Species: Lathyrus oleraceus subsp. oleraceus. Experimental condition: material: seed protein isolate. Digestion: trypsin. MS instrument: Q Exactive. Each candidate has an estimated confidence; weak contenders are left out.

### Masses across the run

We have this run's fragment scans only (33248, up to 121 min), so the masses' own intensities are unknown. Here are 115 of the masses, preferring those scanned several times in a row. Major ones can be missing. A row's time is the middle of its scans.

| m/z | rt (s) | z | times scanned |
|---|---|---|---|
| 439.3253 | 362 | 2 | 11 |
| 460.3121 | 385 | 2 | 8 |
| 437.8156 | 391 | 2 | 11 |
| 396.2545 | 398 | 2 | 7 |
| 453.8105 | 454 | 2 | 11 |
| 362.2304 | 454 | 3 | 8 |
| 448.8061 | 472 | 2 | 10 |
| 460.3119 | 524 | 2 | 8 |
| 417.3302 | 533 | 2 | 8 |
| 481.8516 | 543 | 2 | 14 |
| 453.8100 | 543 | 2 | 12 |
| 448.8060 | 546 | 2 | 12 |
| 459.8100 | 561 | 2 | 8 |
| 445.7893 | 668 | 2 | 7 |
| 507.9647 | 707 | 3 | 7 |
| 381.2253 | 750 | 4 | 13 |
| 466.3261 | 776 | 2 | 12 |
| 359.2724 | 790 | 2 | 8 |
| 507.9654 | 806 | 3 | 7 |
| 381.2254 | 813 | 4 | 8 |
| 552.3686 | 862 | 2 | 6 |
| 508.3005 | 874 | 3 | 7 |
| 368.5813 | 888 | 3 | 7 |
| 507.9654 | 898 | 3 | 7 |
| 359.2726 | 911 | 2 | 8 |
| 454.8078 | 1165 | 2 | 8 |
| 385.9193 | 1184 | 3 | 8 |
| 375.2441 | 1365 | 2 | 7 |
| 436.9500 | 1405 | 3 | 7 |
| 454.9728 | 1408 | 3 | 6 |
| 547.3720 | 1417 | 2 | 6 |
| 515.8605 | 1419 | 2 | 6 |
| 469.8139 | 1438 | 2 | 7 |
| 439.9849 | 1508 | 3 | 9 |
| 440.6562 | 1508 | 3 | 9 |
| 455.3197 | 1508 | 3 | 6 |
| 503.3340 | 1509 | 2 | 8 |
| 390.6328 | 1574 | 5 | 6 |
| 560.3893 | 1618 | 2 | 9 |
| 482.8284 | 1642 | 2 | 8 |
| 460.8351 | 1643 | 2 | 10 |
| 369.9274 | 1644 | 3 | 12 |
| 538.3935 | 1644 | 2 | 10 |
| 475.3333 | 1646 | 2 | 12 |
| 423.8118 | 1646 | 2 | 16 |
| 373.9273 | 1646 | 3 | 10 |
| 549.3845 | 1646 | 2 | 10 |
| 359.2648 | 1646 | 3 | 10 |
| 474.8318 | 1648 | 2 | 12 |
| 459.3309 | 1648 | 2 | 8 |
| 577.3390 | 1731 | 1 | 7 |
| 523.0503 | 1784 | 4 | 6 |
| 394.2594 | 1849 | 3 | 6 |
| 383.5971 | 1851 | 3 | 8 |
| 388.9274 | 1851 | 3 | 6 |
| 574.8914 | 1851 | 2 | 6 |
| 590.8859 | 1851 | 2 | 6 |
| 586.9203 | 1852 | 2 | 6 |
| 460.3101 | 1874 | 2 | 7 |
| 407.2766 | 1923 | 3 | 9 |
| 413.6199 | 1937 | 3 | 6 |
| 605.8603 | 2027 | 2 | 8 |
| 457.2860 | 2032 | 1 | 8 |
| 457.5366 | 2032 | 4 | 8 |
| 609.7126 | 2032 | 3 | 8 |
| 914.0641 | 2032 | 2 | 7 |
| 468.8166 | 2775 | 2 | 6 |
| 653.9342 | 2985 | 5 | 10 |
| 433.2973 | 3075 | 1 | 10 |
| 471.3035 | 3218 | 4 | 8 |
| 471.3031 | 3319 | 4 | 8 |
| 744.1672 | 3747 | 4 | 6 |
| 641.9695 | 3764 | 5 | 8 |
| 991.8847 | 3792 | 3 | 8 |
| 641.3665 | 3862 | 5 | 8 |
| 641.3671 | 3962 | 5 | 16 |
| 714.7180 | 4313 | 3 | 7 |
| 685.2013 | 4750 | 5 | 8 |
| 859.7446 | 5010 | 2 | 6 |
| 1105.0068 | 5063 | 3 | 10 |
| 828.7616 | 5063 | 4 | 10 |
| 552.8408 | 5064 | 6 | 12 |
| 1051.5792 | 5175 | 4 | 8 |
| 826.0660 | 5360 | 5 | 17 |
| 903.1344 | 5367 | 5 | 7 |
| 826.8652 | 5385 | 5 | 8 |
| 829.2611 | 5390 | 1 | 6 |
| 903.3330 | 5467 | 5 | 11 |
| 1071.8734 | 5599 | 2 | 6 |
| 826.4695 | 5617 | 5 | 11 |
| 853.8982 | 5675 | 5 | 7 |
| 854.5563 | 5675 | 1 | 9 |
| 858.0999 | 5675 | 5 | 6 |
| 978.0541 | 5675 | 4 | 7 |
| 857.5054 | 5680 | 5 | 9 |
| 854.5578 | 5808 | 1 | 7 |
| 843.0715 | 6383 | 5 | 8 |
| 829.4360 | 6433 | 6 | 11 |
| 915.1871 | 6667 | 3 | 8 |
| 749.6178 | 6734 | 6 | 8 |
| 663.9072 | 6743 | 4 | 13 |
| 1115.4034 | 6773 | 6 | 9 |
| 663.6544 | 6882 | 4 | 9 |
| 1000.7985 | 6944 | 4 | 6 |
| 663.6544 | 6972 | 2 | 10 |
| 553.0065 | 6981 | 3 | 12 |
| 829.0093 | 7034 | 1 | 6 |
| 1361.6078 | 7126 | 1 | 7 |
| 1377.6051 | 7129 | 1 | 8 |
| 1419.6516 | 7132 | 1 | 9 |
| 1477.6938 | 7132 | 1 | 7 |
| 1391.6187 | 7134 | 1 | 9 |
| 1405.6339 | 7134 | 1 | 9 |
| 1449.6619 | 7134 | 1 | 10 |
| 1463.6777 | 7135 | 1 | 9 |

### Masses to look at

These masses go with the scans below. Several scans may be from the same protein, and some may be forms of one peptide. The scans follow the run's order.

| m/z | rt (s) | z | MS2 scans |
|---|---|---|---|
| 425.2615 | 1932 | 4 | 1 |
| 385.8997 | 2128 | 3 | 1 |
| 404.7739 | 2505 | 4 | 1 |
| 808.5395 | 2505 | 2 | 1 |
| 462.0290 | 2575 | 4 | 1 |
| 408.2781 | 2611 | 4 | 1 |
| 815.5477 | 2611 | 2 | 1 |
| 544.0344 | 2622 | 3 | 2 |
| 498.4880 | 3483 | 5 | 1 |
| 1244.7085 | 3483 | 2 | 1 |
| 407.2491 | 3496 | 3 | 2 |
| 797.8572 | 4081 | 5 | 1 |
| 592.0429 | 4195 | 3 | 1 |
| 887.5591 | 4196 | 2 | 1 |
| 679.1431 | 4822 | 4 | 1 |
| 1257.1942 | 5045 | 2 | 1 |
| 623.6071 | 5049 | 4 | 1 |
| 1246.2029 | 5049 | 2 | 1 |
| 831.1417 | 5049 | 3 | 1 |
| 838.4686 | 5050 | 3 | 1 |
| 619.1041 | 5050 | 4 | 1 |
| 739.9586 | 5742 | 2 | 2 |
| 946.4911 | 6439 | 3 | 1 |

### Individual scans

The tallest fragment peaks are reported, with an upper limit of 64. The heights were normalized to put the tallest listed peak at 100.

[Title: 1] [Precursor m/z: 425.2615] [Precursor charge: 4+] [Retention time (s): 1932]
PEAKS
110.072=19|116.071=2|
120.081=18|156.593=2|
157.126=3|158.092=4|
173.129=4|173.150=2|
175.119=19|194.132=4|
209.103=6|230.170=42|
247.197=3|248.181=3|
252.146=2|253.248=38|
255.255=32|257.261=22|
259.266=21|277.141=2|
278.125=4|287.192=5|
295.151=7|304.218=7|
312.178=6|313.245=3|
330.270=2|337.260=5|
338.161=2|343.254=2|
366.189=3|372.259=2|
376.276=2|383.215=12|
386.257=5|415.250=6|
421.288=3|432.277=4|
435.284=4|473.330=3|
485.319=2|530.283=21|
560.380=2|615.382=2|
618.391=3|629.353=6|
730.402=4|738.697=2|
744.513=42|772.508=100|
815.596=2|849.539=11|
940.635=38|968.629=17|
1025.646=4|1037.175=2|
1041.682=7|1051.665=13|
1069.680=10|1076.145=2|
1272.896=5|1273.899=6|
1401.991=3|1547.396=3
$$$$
Peak assignments: 110.072: imm(H); 120.081: imm(F); 156.593: y2(2+); 158.092: y1-NH3; 175.119: y1; 209.103: internal AH; 230.170: intact tag; 287.192: b1; 295.151: y2-NH3; 312.178: y2; 366.189: y3-NH3; 383.215: y3; 415.250: b2; 435.284: b4(2+); 530.283: y4; 629.353: y5; 730.402: y6; 744.513: a3; 772.508: b3; 940.635: a5; 968.629: b5; 1041.682: a6; 1051.665: b6-H2O; 1069.680: b6
Candidates:
  (+229.16)-GQK(+229.16)PVTVFAHR, 0.99

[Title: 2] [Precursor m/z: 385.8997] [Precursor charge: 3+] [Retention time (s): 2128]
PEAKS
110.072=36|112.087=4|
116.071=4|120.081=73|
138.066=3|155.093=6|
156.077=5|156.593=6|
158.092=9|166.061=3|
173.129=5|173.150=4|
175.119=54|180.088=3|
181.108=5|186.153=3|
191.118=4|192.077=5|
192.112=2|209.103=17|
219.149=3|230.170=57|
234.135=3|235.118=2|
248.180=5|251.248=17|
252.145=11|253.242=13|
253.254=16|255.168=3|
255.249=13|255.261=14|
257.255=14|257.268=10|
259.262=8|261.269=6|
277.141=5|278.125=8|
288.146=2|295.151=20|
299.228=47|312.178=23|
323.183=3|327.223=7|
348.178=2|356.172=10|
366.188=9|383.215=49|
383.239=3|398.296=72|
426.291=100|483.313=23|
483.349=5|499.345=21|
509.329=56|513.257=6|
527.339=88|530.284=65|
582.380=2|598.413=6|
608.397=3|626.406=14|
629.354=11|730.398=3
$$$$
Relative to scan 1, this peptide measures about 542.34 Da lighter. The peaks in common include that scan's y1, y2, y2(2+), y3, y4, y5 and y6. Moved by the same mass: that scan's b5 to 426.291 (b2 here), b6 to 527.339 (b3 here).
Peak assignments: 110.072: imm(H); 112.087: imm(R-NH3); 120.081: imm(F); 156.593: y2(2+); 158.092: y1-NH3; 175.119: y1; 181.108: internal AH-CO; 192.112: y3(2+); 209.103: internal AH; 230.170: intact tag; 295.151: y2-NH3; 299.228: a1; 312.178: y2; 327.223: b1; 356.172: internal FAH; 366.188: y3-NH3; 383.215: y3; 398.296: a2; 426.291: b2; 499.345: a3; 509.329: b3-H2O; 513.257: y4-NH3; 527.339: b3; 530.284: y4; 598.413: a4; 608.397: b4-H2O; 626.406: b4; 629.354: y5; 730.398: y6
Candidates:
  (+229.16)-PVTVFAHR, 0.99

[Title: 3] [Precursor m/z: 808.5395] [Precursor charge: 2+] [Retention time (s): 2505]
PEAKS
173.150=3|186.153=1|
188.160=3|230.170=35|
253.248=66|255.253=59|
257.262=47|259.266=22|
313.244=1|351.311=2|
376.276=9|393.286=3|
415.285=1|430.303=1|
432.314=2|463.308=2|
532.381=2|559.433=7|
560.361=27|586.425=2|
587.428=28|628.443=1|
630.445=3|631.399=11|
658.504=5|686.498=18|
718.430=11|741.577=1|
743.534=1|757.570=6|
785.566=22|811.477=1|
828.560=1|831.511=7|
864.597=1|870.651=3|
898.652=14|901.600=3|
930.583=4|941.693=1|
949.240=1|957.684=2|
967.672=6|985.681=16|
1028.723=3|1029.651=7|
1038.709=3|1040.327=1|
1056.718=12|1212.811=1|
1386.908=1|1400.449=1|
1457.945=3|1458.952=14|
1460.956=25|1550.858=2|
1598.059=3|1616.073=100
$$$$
Peak assignments: 230.170: intact tag; 376.276: y1; 463.308: y2; 559.433: a1; 560.361: y3; 587.428: b1; 631.399: y4; 658.504: a2; 686.498: b2; 718.430: y5; 757.570: a3; 785.566: b3; 831.511: y6; 870.651: a4; 898.652: b4; 930.583: y7; 957.684: a5; 967.672: b5-H2O; 985.681: b5; 1028.723: a6; 1029.651: y8; 1038.709: b6-H2O; 1056.718: b6; 1616.073: p
Candidates:
  (+229.16)-K(+229.16)VVISAPSK(+229.16), 0.99

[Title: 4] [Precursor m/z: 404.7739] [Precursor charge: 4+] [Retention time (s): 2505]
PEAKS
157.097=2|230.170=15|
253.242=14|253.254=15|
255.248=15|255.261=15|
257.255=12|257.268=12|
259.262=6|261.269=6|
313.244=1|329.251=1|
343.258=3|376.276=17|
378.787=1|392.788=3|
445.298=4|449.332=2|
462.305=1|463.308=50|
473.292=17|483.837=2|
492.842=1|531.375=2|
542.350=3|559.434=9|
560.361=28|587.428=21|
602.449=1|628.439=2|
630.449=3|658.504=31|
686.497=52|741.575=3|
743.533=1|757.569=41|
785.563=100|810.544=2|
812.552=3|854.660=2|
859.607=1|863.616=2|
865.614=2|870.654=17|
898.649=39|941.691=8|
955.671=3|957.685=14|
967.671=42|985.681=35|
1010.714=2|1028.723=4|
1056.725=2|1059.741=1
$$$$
The same neutral mass as scan 3, in a different charge state and at about the same time. Recurring here: scan 3's b2, b3, b4, b5, b6, y1, y2 and y3.
Peak assignments: 230.170: intact tag; 376.276: y1; 445.298: y2-H2O; 463.308: y2; 542.350: y3-H2O; 559.434: a1; 560.361: y3; 587.428: b1; 658.504: a2; 686.497: b2; 757.569: a3; 785.563: b3; 870.654: a4; 898.649: b4; 957.685: a5; 967.671: b5-H2O; 985.681: b5; 1028.723: a6; 1056.725: b6
Candidates:
  (+229.16)-K(+229.16)VVISAPSK(+229.16), 0.99

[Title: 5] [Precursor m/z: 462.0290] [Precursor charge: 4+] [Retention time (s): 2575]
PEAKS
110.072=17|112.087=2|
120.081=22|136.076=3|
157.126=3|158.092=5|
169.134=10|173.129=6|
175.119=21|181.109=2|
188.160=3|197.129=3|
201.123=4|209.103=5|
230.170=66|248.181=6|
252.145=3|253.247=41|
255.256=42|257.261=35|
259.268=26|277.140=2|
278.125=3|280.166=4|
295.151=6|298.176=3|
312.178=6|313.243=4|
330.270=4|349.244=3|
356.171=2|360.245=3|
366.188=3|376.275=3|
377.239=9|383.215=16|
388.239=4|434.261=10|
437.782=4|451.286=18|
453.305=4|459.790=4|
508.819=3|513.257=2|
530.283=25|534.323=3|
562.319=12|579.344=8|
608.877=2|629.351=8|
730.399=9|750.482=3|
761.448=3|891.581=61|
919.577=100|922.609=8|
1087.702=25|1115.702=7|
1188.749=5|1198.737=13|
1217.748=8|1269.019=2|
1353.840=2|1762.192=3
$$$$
Compared with scan 1, this peptide measures about 147.07 Da heavier. Recurring here: that scan's y1, y2, y3, y4, y5 and y6. Moved by the same mass, divided by the ion's charge: that scan's b1 to 434.261 (b2 here), b2 to 562.319 (b3 here), b3 to 919.577 (b4 here), b4(2+) to 508.819 (b5(2+) here), b5 to 1115.702 (b6 here).
Peak assignments: 110.072: imm(H); 112.087: imm(R-NH3); 120.081: imm(F); 158.092: y1-NH3; 169.134: internal PV-CO; 173.129: internal VT-CO; 175.119: y1; 181.109: internal AH-CO; 197.129: internal PV; 201.123: internal VT; 209.103: internal AH; 230.170: intact tag; 280.166: internal PVT-H2O; 295.151: y2-NH3; 298.176: internal PVT; 312.178: y2; 349.244: a1; 356.171: internal FAH; 366.188: y3-NH3; 377.239: b1; 383.215: y3; 434.261: b2; 451.286: b4-H2O(2+); 508.819: b5(2+); 513.257: y4-NH3; 530.283: y4; 534.323: a3; 562.319: b3; 608.877: b7(2+); 629.351: y5; 730.399: y6; 891.581: a4; 919.577: b4; 1087.702: a6; 1115.702: b6; 1198.737: b7-H2O
Candidates:
  (+229.16)-FGQK(+229.16)PVTVFAHR, 0.99

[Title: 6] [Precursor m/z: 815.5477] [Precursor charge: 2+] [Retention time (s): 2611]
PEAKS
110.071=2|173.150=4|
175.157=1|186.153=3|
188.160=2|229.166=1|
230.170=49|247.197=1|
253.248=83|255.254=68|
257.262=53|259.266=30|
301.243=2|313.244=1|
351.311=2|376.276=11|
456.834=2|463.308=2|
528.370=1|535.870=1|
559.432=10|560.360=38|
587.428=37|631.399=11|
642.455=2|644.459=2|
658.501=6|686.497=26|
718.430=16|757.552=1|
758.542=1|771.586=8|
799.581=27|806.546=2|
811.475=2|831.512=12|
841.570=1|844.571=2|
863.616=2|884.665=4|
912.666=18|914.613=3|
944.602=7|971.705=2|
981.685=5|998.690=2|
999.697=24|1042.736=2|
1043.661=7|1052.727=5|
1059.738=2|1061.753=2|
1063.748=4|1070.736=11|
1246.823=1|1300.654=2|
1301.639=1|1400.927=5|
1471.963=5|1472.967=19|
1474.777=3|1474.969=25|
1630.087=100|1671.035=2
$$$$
Peak assignments: 230.170: intact tag; 376.276: y1; 456.834: b4(2+); 463.308: y2; 535.870: b6(2+); 559.432: a1; 560.360: y3; 587.428: b1; 631.399: y4; 658.501: a2; 686.497: b2; 718.430: y5; 771.586: a3; 799.581: b3; 806.546: p-H2O(2+); 831.512: y6; 884.665: a4; 912.666: b4; 944.602: y7; 971.705: a5; 981.685: b5-H2O; 999.697: b5; 1042.736: a6; 1043.661: y8; 1052.727: b6-H2O; 1070.736: b6; 1630.087: p
Candidates:
  (+229.16)-K(+229.16)VIISAPSK(+229.16), 0.99

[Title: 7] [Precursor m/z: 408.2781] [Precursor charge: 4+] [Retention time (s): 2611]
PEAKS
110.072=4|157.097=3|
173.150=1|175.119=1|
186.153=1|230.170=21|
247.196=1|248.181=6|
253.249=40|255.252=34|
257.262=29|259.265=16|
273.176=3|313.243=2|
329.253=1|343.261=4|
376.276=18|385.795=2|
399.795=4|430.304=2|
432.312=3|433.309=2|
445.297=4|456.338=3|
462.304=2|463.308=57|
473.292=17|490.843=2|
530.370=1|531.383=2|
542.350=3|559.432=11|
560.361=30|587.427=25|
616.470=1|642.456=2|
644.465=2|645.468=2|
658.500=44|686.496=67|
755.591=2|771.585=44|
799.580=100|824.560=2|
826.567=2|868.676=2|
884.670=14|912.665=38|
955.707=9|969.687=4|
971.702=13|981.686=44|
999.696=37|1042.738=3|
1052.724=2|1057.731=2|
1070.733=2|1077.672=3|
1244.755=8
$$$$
Same neutral mass as scan 6, at another charge and at about the same time. Shared peaks include that scan's b2, b3, b4, b5, b6, y1, y2 and y3.
Peak assignments: 230.170: intact tag; 376.276: y1; 445.297: y2-H2O; 463.308: y2; 542.350: y3-H2O; 559.432: a1; 560.361: y3; 587.427: b1; 658.500: a2; 686.496: b2; 771.585: a3; 799.580: b3; 884.670: a4; 912.665: b4; 971.702: a5; 981.686: b5-H2O; 999.696: b5; 1042.738: a6; 1052.724: b6-H2O; 1070.733: b6
Candidates:
  (+229.16)-K(+229.16)VIISAPSK(+229.16), 0.99

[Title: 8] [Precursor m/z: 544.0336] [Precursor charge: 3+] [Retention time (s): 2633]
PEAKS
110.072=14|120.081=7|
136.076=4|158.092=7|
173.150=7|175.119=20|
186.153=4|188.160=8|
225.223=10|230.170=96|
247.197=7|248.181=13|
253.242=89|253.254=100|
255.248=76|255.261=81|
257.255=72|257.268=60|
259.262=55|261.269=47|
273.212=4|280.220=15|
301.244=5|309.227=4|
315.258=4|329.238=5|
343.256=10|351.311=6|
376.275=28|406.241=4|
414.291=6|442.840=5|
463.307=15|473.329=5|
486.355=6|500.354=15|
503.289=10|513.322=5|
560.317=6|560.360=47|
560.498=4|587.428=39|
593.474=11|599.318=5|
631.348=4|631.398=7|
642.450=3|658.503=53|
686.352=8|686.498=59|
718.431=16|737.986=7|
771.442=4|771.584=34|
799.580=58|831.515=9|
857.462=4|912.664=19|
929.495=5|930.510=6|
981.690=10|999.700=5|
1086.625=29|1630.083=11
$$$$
Same neutral mass as scan 6, in a different charge state and at about the same time. Recurring here: that scan's b4, b5, y1, y2, y3, y4, y5 and y6.
Peak assignments: 230.170: intact tag; 376.275: y1; 463.307: y2; 500.354: b5(2+); 560.360: y3; 587.428: b1; 631.398: y4; 658.503: a2; 686.498: b2; 718.431: y5; 771.584: a3; 799.580: b3; 831.515: y6; 912.664: b4; 981.690: b5-H2O; 999.700: b5; 1630.083: p
Candidates:
  (+229.16)-K(+229.16)VIISAPSK(+229.16), 0.99

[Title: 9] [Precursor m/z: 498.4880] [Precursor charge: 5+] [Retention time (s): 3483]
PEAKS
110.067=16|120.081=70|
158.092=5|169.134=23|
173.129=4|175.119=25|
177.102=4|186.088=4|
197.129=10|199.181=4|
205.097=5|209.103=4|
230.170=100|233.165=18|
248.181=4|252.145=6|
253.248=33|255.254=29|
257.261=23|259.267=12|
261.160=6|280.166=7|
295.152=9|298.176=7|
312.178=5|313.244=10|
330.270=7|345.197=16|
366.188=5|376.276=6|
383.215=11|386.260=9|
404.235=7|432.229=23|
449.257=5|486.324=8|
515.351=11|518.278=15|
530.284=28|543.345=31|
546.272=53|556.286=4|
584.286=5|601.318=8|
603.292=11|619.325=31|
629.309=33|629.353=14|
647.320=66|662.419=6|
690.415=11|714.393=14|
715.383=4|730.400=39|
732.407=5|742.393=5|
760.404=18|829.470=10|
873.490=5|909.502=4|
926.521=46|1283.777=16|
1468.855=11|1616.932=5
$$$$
Relative to scan 5, the neutral mass is about 643.32 Da heavier. Shared peaks include scan 5's y1, y2, y3, y4, y5 and y6.
Peak assignments: 120.081: imm(F); 158.092: y1-NH3; 169.134: internal PV-CO; 175.119: y1; 177.102: internal FG-CO; 186.088: internal GQ; 197.129: internal PV; 205.097: internal FG; 209.103: internal AH; 230.170: intact tag; 233.165: internal LF-CO; 261.160: internal LF; 280.166: internal PVT-H2O; 295.152: y2-NH3; 298.176: internal PVT; 312.178: y2; 345.197: b1; 366.188: y3-NH3; 383.215: y3; 404.235: a2; 432.229: b2; 486.324: internal QK(+229.16); 518.278: a3; 530.284: y4; 543.345: internal GQK(+229.16); 546.272: b3; 619.325: a4; 629.309: b4-H2O; 629.353: y5; 647.320: b4; 690.415: internal FGQK(+229.16); 730.400: y6; 732.407: a5; 742.393: b5-H2O; 760.404: b5; 829.470: y7; 873.490: b6; 909.502: y8-NH3; 926.521: y8; 1283.777: y9; 1468.855: y11
Candidates:
  (+229.16)-DSNTLLFGQK(+229.16)PVTVFAHR, 0.99

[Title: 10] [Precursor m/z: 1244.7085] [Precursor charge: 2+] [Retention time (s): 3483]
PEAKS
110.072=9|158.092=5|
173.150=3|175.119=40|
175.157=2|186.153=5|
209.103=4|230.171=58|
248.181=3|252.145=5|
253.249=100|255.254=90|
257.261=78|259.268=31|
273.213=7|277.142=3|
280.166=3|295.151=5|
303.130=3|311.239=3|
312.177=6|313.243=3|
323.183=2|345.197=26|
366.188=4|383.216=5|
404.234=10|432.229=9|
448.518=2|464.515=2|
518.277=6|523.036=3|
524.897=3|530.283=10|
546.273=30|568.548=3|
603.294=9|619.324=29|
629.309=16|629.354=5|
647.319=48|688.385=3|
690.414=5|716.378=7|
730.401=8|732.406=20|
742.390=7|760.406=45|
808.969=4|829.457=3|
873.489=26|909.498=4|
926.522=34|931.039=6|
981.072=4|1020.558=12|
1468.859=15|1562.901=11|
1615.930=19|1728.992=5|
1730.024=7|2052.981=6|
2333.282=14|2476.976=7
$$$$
The same neutral mass as scan 9, at another charge and at about the same time. Shared peaks include that scan's y1, y2, y3, y4, y5, y6, y8 and y11.
Peak assignments: 110.072: imm(H); 158.092: y1-NH3; 175.119: y1; 209.103: internal AH; 230.171: intact tag; 295.151: y2-NH3; 303.130: internal SNT; 312.177: y2; 345.197: b1; 366.188: y3-NH3; 383.216: y3; 404.234: a2; 432.229: b2; 518.277: a3; 530.283: y4; 546.273: b3; 619.324: a4; 629.309: b4-H2O; 629.354: y5; 647.319: b4; 690.414: internal FGQK(+229.16); 730.401: y6; 732.406: a5; 742.390: b5-H2O; 760.406: b5; 873.489: b6; 909.498: y8-NH3; 926.522: y8; 1020.558: b7; 1468.859: y11; 1562.901: b10; 1615.930: y12
Candidates:
  (+229.16)-DSNTLLFGQK(+229.16)PVTVFAHR, 0.99

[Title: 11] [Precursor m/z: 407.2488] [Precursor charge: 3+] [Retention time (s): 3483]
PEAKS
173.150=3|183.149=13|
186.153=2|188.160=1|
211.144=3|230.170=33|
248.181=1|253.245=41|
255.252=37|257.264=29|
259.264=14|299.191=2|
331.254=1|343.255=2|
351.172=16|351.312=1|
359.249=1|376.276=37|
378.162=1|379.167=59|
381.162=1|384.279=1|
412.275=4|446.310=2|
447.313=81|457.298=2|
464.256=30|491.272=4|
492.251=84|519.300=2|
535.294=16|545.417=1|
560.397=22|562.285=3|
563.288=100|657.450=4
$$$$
Peak assignments: 183.149: internal PL-CO; 211.144: internal PL; 230.170: intact tag; 351.172: a1; 359.249: y1-NH3; 376.276: y1; 379.167: b1; 447.313: y2; 464.256: a2; 492.251: b2; 535.294: a3; 560.397: y3; 563.288: b3; 657.450: y4
Candidates:
  [+229.1629]-C[+45.9877]LAPLAK[+229.1629], 0.90

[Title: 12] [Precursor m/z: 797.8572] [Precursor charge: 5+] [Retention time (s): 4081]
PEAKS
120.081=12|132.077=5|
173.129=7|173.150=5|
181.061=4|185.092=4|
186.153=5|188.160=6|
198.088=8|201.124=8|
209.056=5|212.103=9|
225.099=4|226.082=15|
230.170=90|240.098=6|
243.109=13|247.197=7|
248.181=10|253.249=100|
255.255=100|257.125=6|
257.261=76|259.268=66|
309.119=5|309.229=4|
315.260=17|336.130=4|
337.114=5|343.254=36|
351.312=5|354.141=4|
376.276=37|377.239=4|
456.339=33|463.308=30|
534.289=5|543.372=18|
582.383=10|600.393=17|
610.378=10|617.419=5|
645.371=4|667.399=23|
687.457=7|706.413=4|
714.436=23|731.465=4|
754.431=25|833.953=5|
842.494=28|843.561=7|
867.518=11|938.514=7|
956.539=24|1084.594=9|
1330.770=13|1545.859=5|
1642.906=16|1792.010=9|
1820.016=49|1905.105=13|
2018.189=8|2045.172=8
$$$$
Peak assignments: 120.081: imm(F); 230.170: intact tag; 376.276: y1; 377.239: b1; 687.457: y4; 843.561: y5; 1330.770: y9; 1545.859: y11; 1642.906: y12; 1792.010: a11; 1820.016: b11
Candidates:
  (+229.16)-FYLSRPENK(+229.16)PELLPSIPNTPFQDRPTIK(+229.16), 0.90

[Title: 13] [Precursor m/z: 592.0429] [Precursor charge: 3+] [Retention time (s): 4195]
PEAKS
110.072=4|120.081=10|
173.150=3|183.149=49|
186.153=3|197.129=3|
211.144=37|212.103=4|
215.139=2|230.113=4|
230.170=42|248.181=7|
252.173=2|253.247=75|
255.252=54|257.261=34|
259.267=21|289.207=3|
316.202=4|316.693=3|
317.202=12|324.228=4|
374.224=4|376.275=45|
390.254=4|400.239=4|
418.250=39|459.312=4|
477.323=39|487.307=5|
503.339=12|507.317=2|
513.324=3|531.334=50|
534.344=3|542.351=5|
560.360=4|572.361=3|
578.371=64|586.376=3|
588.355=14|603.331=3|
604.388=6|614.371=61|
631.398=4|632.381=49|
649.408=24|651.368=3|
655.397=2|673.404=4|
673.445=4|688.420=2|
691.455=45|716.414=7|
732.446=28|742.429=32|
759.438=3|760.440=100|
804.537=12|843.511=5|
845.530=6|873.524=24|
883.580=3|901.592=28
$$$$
Peak assignments: 183.149: internal IP-CO; 197.129: internal TL-H2O; 211.144: internal IP; 212.103: internal TQ-H2O; 215.139: internal TL; 230.113: internal TQ; 230.170: intact tag; 289.207: a1; 317.202: b1; 324.228: internal IPL; 376.275: y1; 390.254: a2; 400.239: b2-H2O; 418.250: b2; 459.312: y2-H2O; 477.323: y2; 503.339: a3; 513.324: b3-H2O; 531.334: b3; 560.360: y3-H2O; 578.371: y3; 604.388: a4; 614.371: b4-H2O; 632.381: b4; 673.445: y4-H2O; 691.455: y4; 732.446: a5; 742.429: b5-H2O; 760.440: b5; 804.537: y5; 845.530: a6; 873.524: b6; 883.580: y6-H2O; 901.592: y6
Candidates:
  (+229.16)-STLTQIPLLTTK(+229.16), 0.99

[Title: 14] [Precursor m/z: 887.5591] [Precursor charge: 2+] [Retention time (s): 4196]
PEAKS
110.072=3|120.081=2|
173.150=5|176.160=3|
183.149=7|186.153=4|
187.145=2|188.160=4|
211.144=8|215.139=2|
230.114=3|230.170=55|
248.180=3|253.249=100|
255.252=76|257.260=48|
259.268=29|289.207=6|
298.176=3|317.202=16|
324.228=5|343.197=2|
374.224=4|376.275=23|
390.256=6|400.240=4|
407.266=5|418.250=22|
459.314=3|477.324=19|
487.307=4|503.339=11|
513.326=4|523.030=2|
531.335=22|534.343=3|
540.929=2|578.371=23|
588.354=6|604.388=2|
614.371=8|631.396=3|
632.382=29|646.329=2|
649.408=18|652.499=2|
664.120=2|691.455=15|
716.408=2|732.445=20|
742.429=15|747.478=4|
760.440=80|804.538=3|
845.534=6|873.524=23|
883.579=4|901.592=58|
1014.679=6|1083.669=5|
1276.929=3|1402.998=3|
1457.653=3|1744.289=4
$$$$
Same neutral mass as scan 13, in a different charge state and at about the same time. Shared peaks include scan 13's b5, b6, y1, y2, y3, y4, y5 and y6.
Peak assignments: 183.149: internal IP-CO; 187.145: internal TL-CO; 211.144: internal IP; 215.139: internal TL; 230.114: internal TQ; 230.170: intact tag; 289.207: a1; 317.202: b1; 324.228: internal IPL; 343.197: internal LTQ; 376.275: y1; 390.256: a2; 400.240: b2-H2O; 418.250: b2; 459.314: y2-H2O; 477.324: y2; 503.339: a3; 513.326: b3-H2O; 531.335: b3; 578.371: y3; 604.388: a4; 614.371: b4-H2O; 632.382: b4; 691.455: y4; 732.445: a5; 742.429: b5-H2O; 760.440: b5; 804.538: y5; 845.534: a6; 873.524: b6; 883.579: y6-H2O; 901.592: y6; 1014.679: y7; 1083.669: b8
Candidates:
  (+229.16)-STLTQIPLLTTK(+229.16), 0.99

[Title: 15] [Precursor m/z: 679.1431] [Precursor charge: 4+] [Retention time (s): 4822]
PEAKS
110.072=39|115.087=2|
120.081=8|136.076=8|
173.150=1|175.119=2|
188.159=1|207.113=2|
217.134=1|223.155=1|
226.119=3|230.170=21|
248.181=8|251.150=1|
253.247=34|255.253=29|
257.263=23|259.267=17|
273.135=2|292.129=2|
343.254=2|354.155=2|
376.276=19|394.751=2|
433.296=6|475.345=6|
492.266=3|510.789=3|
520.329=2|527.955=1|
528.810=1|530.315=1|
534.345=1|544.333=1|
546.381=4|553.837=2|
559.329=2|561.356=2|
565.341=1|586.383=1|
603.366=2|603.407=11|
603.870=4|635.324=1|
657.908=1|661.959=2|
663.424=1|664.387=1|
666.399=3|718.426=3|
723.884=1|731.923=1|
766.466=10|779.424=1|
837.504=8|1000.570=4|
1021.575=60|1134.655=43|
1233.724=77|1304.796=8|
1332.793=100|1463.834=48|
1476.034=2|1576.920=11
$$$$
Peak assignments: 110.072: imm(H); 120.081: imm(F); 136.076: imm(Y); 223.155: internal LH-CO; 230.170: intact tag; 251.150: internal LH; 292.129: internal AYG; 376.276: y1; 475.345: y2; 492.266: b2; 530.315: internal DK(+229.16)G; 546.381: y3; 603.407: y4; 766.466: y5; 837.504: y6; 1000.570: y7; 1021.575: b5; 1134.655: b6; 1233.724: b7; 1304.796: a8; 1332.793: b8; 1463.834: b9; 1576.920: b10
Candidates:
  (+229.16)-FDK(+229.16)GDIVVMLHYAYGAVK(+229.16), 0.99

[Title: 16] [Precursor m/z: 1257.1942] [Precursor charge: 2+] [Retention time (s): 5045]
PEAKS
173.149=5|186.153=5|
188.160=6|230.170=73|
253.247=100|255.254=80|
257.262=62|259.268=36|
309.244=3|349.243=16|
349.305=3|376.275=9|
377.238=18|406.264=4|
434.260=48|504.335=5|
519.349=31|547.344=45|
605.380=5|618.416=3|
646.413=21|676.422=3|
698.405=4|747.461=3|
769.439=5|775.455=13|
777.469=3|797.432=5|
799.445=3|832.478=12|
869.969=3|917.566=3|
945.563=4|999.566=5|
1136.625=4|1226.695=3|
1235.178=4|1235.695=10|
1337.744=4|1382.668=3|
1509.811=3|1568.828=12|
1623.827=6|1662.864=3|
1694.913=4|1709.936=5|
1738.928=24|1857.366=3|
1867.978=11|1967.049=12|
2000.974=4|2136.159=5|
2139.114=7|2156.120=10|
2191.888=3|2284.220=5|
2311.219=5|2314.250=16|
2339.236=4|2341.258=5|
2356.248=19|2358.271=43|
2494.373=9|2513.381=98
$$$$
Peak assignments: no ion series assigned
Candidates: no reliable match

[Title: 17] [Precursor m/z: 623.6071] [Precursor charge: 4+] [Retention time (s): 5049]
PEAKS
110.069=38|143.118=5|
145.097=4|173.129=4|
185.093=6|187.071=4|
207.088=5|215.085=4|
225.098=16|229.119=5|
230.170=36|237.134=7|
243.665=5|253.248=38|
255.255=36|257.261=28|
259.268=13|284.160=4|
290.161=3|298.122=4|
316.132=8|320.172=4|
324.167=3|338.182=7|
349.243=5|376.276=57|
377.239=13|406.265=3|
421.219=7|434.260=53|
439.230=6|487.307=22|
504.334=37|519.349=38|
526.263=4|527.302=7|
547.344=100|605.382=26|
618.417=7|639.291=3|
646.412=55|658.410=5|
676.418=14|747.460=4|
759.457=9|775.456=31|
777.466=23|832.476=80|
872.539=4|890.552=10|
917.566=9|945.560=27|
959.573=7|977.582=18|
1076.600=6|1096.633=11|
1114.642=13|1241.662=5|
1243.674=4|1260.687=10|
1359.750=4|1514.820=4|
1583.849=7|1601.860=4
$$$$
Peak assignments: 187.071: internal EG; 207.088: internal HS-H2O; 225.098: internal HS; 229.119: internal VE; 230.170: intact tag; 237.134: internal VH; 320.172: internal TVH-H2O; 324.167: internal VHS; 338.182: internal TVH; 349.243: a1; 376.276: y1; 377.239: b1; 406.265: a2; 434.260: b2; 439.230: internal TTVH; 487.307: y2-NH3; 504.334: y2; 519.349: a3; 547.344: b3; 605.382: y3; 618.417: a4; 646.412: b4; 658.410: y4-H2O; 676.418: y4; 747.460: a5; 759.457: y5-H2O; 775.456: b5; 777.466: y5; 832.476: b6; 872.539: y6-H2O; 890.552: y6; 917.566: a7; 945.560: b7; 959.573: y7-H2O; 977.582: y7; 1076.600: b8; 1096.633: y8-H2O; 1114.642: y8; 1260.687: b10-H2O; 1359.750: b11-H2O; 1514.820: b12; 1583.849: b13-H2O; 1601.860: b13
Candidates:
  (+229.16)-FGIVEGLMTTVHSITATQK(+229.16), 0.90
  (+229.16)-FGIVEGLMSTIHSITATQK(+229.16), 0.10
More than one sequence is compatible with the scan.

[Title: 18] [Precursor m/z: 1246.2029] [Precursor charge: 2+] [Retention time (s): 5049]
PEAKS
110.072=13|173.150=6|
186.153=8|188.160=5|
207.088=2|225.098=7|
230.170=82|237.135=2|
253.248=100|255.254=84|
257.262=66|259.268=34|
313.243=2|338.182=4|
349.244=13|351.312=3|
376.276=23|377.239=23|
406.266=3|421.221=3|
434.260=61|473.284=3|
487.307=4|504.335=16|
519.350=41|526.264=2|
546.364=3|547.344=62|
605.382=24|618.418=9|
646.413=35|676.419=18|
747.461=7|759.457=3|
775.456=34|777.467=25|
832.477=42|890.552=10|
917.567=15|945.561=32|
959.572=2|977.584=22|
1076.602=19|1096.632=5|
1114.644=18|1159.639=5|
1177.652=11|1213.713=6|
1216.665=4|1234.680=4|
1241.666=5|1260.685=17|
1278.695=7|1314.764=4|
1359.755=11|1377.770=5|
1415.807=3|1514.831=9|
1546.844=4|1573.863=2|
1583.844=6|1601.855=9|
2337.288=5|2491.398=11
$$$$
The same neutral mass as scan 17, in a different charge state and at about the same time. The peaks in common include that scan's y1, y2, y3, y4, y5, y6, y7 and y8.
Peak assignments: 110.072: imm(H); 207.088: internal HS-H2O; 225.098: internal HS; 230.170: intact tag; 237.135: internal VH; 338.182: internal TVH; 349.244: a1; 376.276: y1; 377.239: b1; 406.266: a2; 434.260: b2; 487.307: y2-NH3; 504.335: y2; 519.350: a3; 547.344: b3; 605.382: y3; 618.418: a4; 646.413: b4; 676.419: y4; 747.461: a5; 759.457: y5-H2O; 775.456: b5; 777.467: y5; 832.477: b6; 890.552: y6; 917.567: a7; 945.561: b7; 959.572: y7-H2O; 977.584: y7; 1076.602: b8; 1096.632: y8-H2O; 1114.644: y8; 1159.639: b9-H2O; 1177.652: b9; 1213.713: y9; 1260.685: b10-H2O; 1278.695: b10; 1314.764: y10; 1359.755: b11-H2O; 1377.770: b11; 1415.807: y11; 1514.831: b12; 1546.844: y12; 1573.863: a13; 1583.844: b13-H2O; 1601.855: b13; 2491.398: p
Candidates:
  (+229.16)-FGIVEGLMTTVHSITATQK(+229.16), 0.99

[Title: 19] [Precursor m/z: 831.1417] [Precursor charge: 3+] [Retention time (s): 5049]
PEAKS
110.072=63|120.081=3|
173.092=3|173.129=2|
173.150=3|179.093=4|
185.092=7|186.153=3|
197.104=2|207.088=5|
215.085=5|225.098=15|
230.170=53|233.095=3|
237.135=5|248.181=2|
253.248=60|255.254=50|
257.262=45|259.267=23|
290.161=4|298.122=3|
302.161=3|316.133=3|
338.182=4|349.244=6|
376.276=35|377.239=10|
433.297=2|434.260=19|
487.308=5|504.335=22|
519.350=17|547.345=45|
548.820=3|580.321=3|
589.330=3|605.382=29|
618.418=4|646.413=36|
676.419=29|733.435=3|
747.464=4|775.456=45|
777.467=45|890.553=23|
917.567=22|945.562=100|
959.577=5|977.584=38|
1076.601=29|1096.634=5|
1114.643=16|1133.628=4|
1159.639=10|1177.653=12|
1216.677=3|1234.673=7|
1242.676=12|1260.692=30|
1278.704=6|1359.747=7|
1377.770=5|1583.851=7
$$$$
Same neutral mass as scan 17, in a different charge state and at about the same time. Recurring here: scan 17's y1, y2, y3, y4, y5, y6, y7 and y8.
Peak assignments: 110.072: imm(H); 120.081: imm(F); 173.092: internal TA; 197.104: internal HS-CO; 207.088: internal HS-H2O; 215.085: internal MT-H2O; 225.098: internal HS; 230.170: intact tag; 233.095: internal MT; 237.135: internal VH; 338.182: internal TVH; 349.244: a1; 376.276: y1; 377.239: b1; 434.260: b2; 487.308: y2-NH3; 504.335: y2; 519.350: a3; 547.345: b3; 548.820: y8-H2O(2+); 605.382: y3; 618.418: a4; 646.413: b4; 676.419: y4; 747.464: a5; 775.456: b5; 777.467: y5; 890.553: y6; 917.567: a7; 945.562: b7; 959.577: y7-H2O; 977.584: y7; 1076.601: b8; 1096.634: y8-H2O; 1114.643: y8; 1159.639: b9-H2O; 1177.653: b9; 1260.692: b10-H2O; 1278.704: b10; 1359.747: b11-H2O; 1377.770: b11; 1583.851: b13-H2O
Candidates:
  (+229.16)-FGIVEGLMTTVHSITATQK(+229.16), 0.99

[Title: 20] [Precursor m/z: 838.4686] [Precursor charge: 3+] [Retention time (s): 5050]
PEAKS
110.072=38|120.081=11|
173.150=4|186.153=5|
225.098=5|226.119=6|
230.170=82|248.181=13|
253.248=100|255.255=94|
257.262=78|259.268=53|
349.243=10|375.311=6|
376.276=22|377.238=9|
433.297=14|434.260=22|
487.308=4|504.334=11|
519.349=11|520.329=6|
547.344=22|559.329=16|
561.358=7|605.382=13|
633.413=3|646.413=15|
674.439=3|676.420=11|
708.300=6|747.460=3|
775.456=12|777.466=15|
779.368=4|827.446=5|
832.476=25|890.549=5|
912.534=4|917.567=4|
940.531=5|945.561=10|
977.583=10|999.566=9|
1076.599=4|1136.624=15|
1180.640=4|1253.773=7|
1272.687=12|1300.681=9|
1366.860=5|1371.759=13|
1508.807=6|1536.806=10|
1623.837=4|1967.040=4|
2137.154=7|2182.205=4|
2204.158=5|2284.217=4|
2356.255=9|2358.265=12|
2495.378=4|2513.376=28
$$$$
Peak assignments: no ion series assigned
Candidates: unassigned

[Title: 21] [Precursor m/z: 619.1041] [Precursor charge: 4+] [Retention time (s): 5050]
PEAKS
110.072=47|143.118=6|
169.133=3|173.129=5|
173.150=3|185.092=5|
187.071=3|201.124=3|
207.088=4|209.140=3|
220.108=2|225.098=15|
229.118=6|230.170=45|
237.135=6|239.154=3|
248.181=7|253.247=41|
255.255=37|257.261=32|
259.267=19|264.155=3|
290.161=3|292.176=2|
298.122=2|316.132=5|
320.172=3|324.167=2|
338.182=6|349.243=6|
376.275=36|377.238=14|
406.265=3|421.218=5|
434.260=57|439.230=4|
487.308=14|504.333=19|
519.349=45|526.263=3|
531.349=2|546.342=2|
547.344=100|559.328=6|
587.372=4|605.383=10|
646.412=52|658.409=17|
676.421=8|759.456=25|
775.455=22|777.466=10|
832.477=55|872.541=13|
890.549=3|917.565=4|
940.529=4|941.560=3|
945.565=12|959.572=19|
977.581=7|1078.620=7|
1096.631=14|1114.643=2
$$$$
Peak assignments: no ion series assigned
Candidates: unknown

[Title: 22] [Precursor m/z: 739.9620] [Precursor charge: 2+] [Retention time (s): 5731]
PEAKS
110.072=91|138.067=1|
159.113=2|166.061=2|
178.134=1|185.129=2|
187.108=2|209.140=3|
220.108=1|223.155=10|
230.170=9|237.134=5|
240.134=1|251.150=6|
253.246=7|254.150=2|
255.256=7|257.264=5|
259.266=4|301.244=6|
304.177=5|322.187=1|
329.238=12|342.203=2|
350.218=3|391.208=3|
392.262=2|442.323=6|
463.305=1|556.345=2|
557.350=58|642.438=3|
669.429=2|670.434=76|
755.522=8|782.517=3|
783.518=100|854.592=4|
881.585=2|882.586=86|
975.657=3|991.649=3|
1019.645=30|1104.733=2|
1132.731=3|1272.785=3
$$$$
Peak assignments: 110.072: imm(H); 159.113: internal SV-CO; 185.129: internal IA; 187.108: internal SV; 209.140: internal VH-CO; 223.155: internal HI-CO; 230.170: intact tag; 237.134: internal VH; 251.150: internal HI; 301.244: a1; 322.187: internal HIA; 329.238: b1; 342.203: internal IDL; 350.218: internal IVH; 442.323: b2; 463.305: internal LIVH; 557.350: b3; 642.438: a4; 670.434: b4; 755.522: a5; 783.518: b5; 854.592: a6; 882.586: b6; 991.649: a7; 1019.645: b7; 1104.733: a8; 1132.731: b8; 1272.785: b10-H2O
Candidates:
  (+229.16)-VIDLIVHIASVA, 0.99

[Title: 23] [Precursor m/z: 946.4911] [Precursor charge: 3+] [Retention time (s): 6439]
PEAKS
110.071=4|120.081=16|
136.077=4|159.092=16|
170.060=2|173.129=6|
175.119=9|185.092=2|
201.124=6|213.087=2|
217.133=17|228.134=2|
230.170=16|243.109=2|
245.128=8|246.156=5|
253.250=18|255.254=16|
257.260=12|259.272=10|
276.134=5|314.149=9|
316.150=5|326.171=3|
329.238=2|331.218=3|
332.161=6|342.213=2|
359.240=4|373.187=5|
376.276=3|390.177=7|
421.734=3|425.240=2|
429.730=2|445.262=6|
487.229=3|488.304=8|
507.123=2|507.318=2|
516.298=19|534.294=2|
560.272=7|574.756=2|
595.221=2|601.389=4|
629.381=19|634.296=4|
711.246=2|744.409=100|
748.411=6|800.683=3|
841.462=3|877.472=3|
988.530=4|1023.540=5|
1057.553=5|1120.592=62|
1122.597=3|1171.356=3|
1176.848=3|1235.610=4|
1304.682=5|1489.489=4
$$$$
Peak assignments: 120.081: imm(F); 159.092: imm(W); 173.129: internal SL-CO; 175.119: y1; 185.092: internal DP-CO; 201.124: internal SL; 213.087: internal DP; 217.133: internal PF-CO; 230.170: intact tag; 243.109: internal QN; 245.128: internal PF; 246.156: y2; 276.134: internal FQ; 314.149: internal PFS-H2O; 316.150: internal SLD; 326.171: internal LDP; 331.218: b1; 332.161: internal PFS; 342.213: y3-NH3; 359.240: y3; 373.187: internal PFQ; 390.177: internal FQN; 445.262: b2; 487.229: internal PFQN; 488.304: a3; 516.298: b3; 560.272: internal PFSLD; 601.389: a4; 629.381: b4; 634.296: internal PFQNF; 744.409: b5; 748.411: y6; 841.462: b6; 988.530: b7; 1023.540: y8; 1057.553: b8-H2O; 1120.592: y9; 1235.610: y10
Candidates:
  (+229.16)-TNALDPFSLDLWDPFQNFQLAR, 0.75

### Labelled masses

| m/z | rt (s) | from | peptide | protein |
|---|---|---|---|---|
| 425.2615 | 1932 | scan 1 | (+229.16)-GQK(+229.16)PVTVFAHR | GAPC1 |
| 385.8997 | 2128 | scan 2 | (+229.16)-PVTVFAHR | GAPC1 |
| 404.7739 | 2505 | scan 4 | (+229.16)-K(+229.16)VVISAPSK(+229.16) | a variant or close relative of GAPC1 |
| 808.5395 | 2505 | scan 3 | (+229.16)-K(+229.16)VVISAPSK(+229.16) | a variant or close relative of GAPC1 |
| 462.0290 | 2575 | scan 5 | (+229.16)-FGQK(+229.16)PVTVFAHR | GAPC1 |
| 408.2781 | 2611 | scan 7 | (+229.16)-K(+229.16)VIISAPSK(+229.16) | GAPC1 |
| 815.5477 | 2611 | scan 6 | (+229.16)-K(+229.16)VIISAPSK(+229.16) | GAPC1 |
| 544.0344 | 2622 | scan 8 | (+229.16)-K(+229.16)VIISAPSK(+229.16) | GAPC1 |
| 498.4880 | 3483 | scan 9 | (+229.16)-DSNTLLFGQK(+229.16)PVTVFAHR | GAPC1 |
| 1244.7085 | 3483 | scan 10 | (+229.16)-DSNTLLFGQK(+229.16)PVTVFAHR | GAPC1 |
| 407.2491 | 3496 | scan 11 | [+229.1629]-C[+45.9877]LAPLAK[+229.1629] | GAPC1 |
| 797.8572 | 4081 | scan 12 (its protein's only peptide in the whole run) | (+229.16)-FYLSRPENK(+229.16)PELLPSIPNTPFQDRPTIK(+229.16) | Uncharacterized protein (A0A9D4W525) (rests on one peptide) |
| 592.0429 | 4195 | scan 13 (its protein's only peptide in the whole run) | (+229.16)-STLTQIPLLTTK(+229.16) | Ubiquitin-fold modifier-conjugating enzyme 1 (A0A9D5ACB0) (rests on one peptide) |
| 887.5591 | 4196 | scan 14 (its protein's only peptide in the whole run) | (+229.16)-STLTQIPLLTTK(+229.16) | Ubiquitin-fold modifier-conjugating enzyme 1 (A0A9D5ACB0) (rests on one peptide) |
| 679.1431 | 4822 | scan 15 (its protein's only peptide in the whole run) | (+229.16)-FDK(+229.16)GDIVVMLHYAYGAVK(+229.16) | L-cysteine desulfhydrase (A0A9D4XTW1) (rests on one peptide) |
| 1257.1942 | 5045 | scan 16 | not assigned | - |
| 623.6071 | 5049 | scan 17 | (+229.16)-FGIVEGLMTTVHSITATQK(+229.16) | GAPC1 |
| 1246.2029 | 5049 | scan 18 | (+229.16)-FGIVEGLMTTVHSITATQK(+229.16) | GAPC1 |
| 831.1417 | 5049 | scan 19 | (+229.16)-FGIVEGLMTTVHSITATQK(+229.16) | GAPC1 |
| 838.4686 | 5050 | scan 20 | not assigned | - |
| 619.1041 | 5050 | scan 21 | not assigned | - |
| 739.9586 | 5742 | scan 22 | (+229.16)-VIDLIVHIASVA | a variant or close relative of GAPC1 |
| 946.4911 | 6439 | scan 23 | (+229.16)-TNALDPFSLDLWDPFQNFQLAR (uncertain) | - |

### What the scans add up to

- Scans 1, 2, 3, 4, 5, 6, 7, 8, 9, 10, 11, 17, 18, 19 and 22: 9 peptides of Glyceraldehyde-3-phosphate dehydrogenase, cytosolic (GAPC1, P34922) or of its close relatives.